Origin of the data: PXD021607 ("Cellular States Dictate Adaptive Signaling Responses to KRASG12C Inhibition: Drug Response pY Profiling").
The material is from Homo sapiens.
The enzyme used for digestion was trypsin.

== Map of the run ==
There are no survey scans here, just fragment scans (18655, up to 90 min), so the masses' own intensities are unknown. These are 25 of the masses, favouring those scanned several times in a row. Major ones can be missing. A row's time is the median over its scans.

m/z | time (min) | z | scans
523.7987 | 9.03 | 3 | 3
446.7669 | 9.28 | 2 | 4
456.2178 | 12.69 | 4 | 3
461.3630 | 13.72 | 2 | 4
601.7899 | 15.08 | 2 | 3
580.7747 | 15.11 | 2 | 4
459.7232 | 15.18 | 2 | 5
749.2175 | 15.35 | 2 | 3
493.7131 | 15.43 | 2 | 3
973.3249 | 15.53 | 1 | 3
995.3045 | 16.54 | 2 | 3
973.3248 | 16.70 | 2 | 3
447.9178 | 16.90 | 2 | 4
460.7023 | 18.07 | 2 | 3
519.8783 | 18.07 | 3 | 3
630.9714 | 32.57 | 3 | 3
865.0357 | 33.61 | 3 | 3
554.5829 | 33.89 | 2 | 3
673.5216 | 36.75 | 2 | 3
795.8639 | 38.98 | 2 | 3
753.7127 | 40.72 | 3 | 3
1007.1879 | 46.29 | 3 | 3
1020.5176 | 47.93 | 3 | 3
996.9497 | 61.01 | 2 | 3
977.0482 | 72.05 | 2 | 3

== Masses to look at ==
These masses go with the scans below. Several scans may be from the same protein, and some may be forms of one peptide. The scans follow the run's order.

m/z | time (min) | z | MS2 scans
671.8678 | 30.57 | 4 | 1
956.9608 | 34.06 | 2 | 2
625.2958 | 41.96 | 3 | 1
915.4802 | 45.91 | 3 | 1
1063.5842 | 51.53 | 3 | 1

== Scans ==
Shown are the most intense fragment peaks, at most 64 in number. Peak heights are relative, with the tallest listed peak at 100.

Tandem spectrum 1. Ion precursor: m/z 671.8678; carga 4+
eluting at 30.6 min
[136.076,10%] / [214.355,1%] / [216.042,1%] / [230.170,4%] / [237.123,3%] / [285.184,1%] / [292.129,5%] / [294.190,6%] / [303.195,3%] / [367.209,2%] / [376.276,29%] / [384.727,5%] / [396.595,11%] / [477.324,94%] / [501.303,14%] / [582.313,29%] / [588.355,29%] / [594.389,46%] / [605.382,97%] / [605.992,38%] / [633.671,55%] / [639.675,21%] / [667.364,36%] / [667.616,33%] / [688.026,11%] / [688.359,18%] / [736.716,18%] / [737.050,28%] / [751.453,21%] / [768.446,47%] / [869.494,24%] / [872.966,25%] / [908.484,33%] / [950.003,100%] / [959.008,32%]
Annotation: y1 +K(+229.16) at 376.276; y2 +T at 477.324; y3 +Q at 605.382; y3 2+ at 303.195; y4 +Y at 768.446; y4 2+ at 384.727; y5 +T at 869.494; b5 2+ at 594.389; b5 3+ at 396.595; b9 2+ at 751.453; b9 3+ at 501.303; b10 2+ +Y(+79.97) at 872.966; b10 3+ at 582.313; b11 2+ +A at 908.484; b11 3+ at 605.992; b12 2+ +T at 959.008; b12 3+ at 639.675; b14 3+ +YQ at 736.716; y3-NH3 at 588.355; y3-H2O 2+ at 294.190; b12-H2O 2+ at 950.003; p-H2O 4+ at 667.364; p-NH3 4+ at 667.616; int YQ at 292.129; Y immonium at 136.076; Y(ph) immonium at 216.042; tag ion at 230.170; b14 3+ iso1 at 737.050
Interpretation: (+229.16)-K(+229.16)GK(+229.16)ADGGAEY(+79.97)ATYQTK(+229.16) (confidence 0.99)
From: Isoform B of Membrane cofactor protein (CD46, P15529-2) (or a close relative)

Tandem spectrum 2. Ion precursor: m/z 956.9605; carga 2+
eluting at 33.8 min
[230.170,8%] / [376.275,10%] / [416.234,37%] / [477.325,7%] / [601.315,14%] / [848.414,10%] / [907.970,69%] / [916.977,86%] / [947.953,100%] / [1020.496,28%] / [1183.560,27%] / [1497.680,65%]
Annotation: y1 +K(+229.16) at 376.275; y2 +T at 477.325; y4 +Y(+79.97)Q at 848.414; y6 +AT at 1020.496; y7 +Y at 1183.560; y11 at 1497.680; b2 +(+229.16)-AD at 416.234; b5 +GGA at 601.315; p-H3PO4 2+ at 907.970; p-H2O 2+ at 947.953; tag ion at 230.170
Interpretation: (+229.16)-ADGGAEYATY(+79.97)QTK(+229.16) (confidence 0.98)
From: Isoform B of Membrane cofactor protein (CD46, P15529-2) (or a close relative)

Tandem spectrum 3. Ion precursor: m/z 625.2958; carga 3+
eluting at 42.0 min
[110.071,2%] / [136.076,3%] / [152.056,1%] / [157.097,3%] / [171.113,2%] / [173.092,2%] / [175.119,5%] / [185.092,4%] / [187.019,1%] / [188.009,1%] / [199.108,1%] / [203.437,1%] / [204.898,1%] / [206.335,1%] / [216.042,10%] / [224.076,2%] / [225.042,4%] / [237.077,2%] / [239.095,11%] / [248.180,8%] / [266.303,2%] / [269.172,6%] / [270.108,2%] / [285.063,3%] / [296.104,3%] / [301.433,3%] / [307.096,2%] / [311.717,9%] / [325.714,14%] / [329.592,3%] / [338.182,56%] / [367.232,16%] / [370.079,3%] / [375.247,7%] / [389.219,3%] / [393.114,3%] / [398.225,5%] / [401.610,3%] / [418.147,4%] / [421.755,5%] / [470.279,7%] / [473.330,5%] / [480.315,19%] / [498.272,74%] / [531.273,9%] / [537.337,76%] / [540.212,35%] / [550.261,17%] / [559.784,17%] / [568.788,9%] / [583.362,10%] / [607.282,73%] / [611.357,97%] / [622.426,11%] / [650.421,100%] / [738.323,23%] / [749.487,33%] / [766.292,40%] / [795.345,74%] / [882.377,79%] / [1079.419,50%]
Annotation: y1 +R at 175.119; y2 +Y at 338.182; y4 +PD at 550.261; y5 +G at 607.282; y6 +M at 738.323; y7 +G at 795.345; y8 +S at 882.377; b1 +(+229.16)-H at 367.232; b2 +I at 480.315; b3 +G at 537.337; b3 2+ at 269.172; b4 +L at 650.421; b4 2+ at 325.714; b5 +V at 749.487; b5 2+ at 375.247; b8 2+ +Y(+79.97)SG at 568.788; b7-H2O 2+ at 531.273; b8-H2O 2+ at 559.784; a4 at 622.426; int IG at 171.113; int GPD at 270.108; H immonium at 110.071; Y immonium at 136.076; Y(ph) immonium at 216.042
Interpretation: (+229.16)-HIGLVY(+79.97)SGMGPDYR (confidence 0.90)
From: Proteasome subunit alpha type-2 (PSMA2, P25787)

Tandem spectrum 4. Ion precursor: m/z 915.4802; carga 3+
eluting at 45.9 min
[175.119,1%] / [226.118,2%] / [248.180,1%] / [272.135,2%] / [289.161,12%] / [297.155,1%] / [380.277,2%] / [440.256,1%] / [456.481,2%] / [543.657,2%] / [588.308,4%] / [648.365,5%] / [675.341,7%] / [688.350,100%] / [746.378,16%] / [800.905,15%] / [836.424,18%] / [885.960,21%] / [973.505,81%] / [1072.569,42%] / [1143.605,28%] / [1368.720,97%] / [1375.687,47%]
Annotation: y1 +R at 175.119; y2 +N at 289.161; y5 +ALD at 588.308; y6 +S at 675.341; y7 +A at 746.378; y10 +GGL at 973.505; y11 +V at 1072.569; y12 +A at 1143.605; y14 +PQ at 1368.720; b7 at 1375.687; b7 2+ at 688.350; b9 2+ +PQ at 800.905; b10 2+ +A at 836.424; b11 2+ +V at 885.960; y2-NH3 at 272.135; int PQ at 226.118; int PQA at 297.155
Interpretation: (+229.16)-K(+229.16)TVTY(+79.97)EDPQAVGGLASALDNR at M+1 (confidence 0.90)
From: TOM1-like protein 2 (TOM1L2, Q6ZVM7)

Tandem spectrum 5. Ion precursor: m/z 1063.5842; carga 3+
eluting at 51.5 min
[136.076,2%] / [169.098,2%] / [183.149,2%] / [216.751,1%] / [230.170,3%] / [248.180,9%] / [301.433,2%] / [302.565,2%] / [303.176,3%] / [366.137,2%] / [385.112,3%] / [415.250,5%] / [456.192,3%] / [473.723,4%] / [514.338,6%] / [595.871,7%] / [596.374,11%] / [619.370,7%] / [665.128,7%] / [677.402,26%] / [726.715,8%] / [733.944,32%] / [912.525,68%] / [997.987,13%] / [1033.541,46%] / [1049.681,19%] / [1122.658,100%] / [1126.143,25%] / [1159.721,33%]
Annotation: y2 +QR at 303.176; y8 at 912.525; y10 +PI at 1122.658; b5 2+ at 514.338; b6 2+ +Y at 595.871; b7 2+ +Y at 677.402; b8 2+ +L at 733.944; b12 2+ at 1033.541; int LVY(+79.97) at 456.192; Y immonium at 136.076; tag ion at 230.170; b6 2+ iso1 at 596.374
Interpretation: (+229.16)-K(+229.16)LAQQYYLVY(+79.97)QEPIPTAQLVQR at M+1 (confidence 0.90)
From: Proteasome subunit alpha type-2 (PSMA2, P25787)

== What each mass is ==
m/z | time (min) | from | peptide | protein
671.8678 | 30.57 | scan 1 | (+229.16)-K(+229.16)GK(+229.16)ADGGAEY(+79.97)ATYQTK(+229.16) | CD46 (or a close relative)
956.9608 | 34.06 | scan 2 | (+229.16)-ADGGAEYATY(+79.97)QTK(+229.16) | CD46 (or a close relative)
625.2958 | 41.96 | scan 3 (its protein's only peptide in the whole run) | (+229.16)-HIGLVY(+79.97)SGMGPDYR | PSMA2 (rests on one peptide)
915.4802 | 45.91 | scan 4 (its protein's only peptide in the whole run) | (+229.16)-K(+229.16)TVTY(+79.97)EDPQAVGGLASALDNR at M+1 | TOM1L2 (rests on one peptide)
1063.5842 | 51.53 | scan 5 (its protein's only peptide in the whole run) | (+229.16)-K(+229.16)LAQQYYLVY(+79.97)QEPIPTAQLVQR at M+1 | PSMA2 (rests on one peptide)

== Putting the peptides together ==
- Scans 1 and 2: 2 peptides of Isoform B of Membrane cofactor protein (CD46, P15529-2). These scans cover residues 375-390 of its 399 residues. Each could also come from a close relative.
- Scans 3 and 5: 2 peptides of Proteasome subunit alpha type-2 (PSMA2, P25787). These scans cover residues 71-84 and 92-113 of its 234 residues.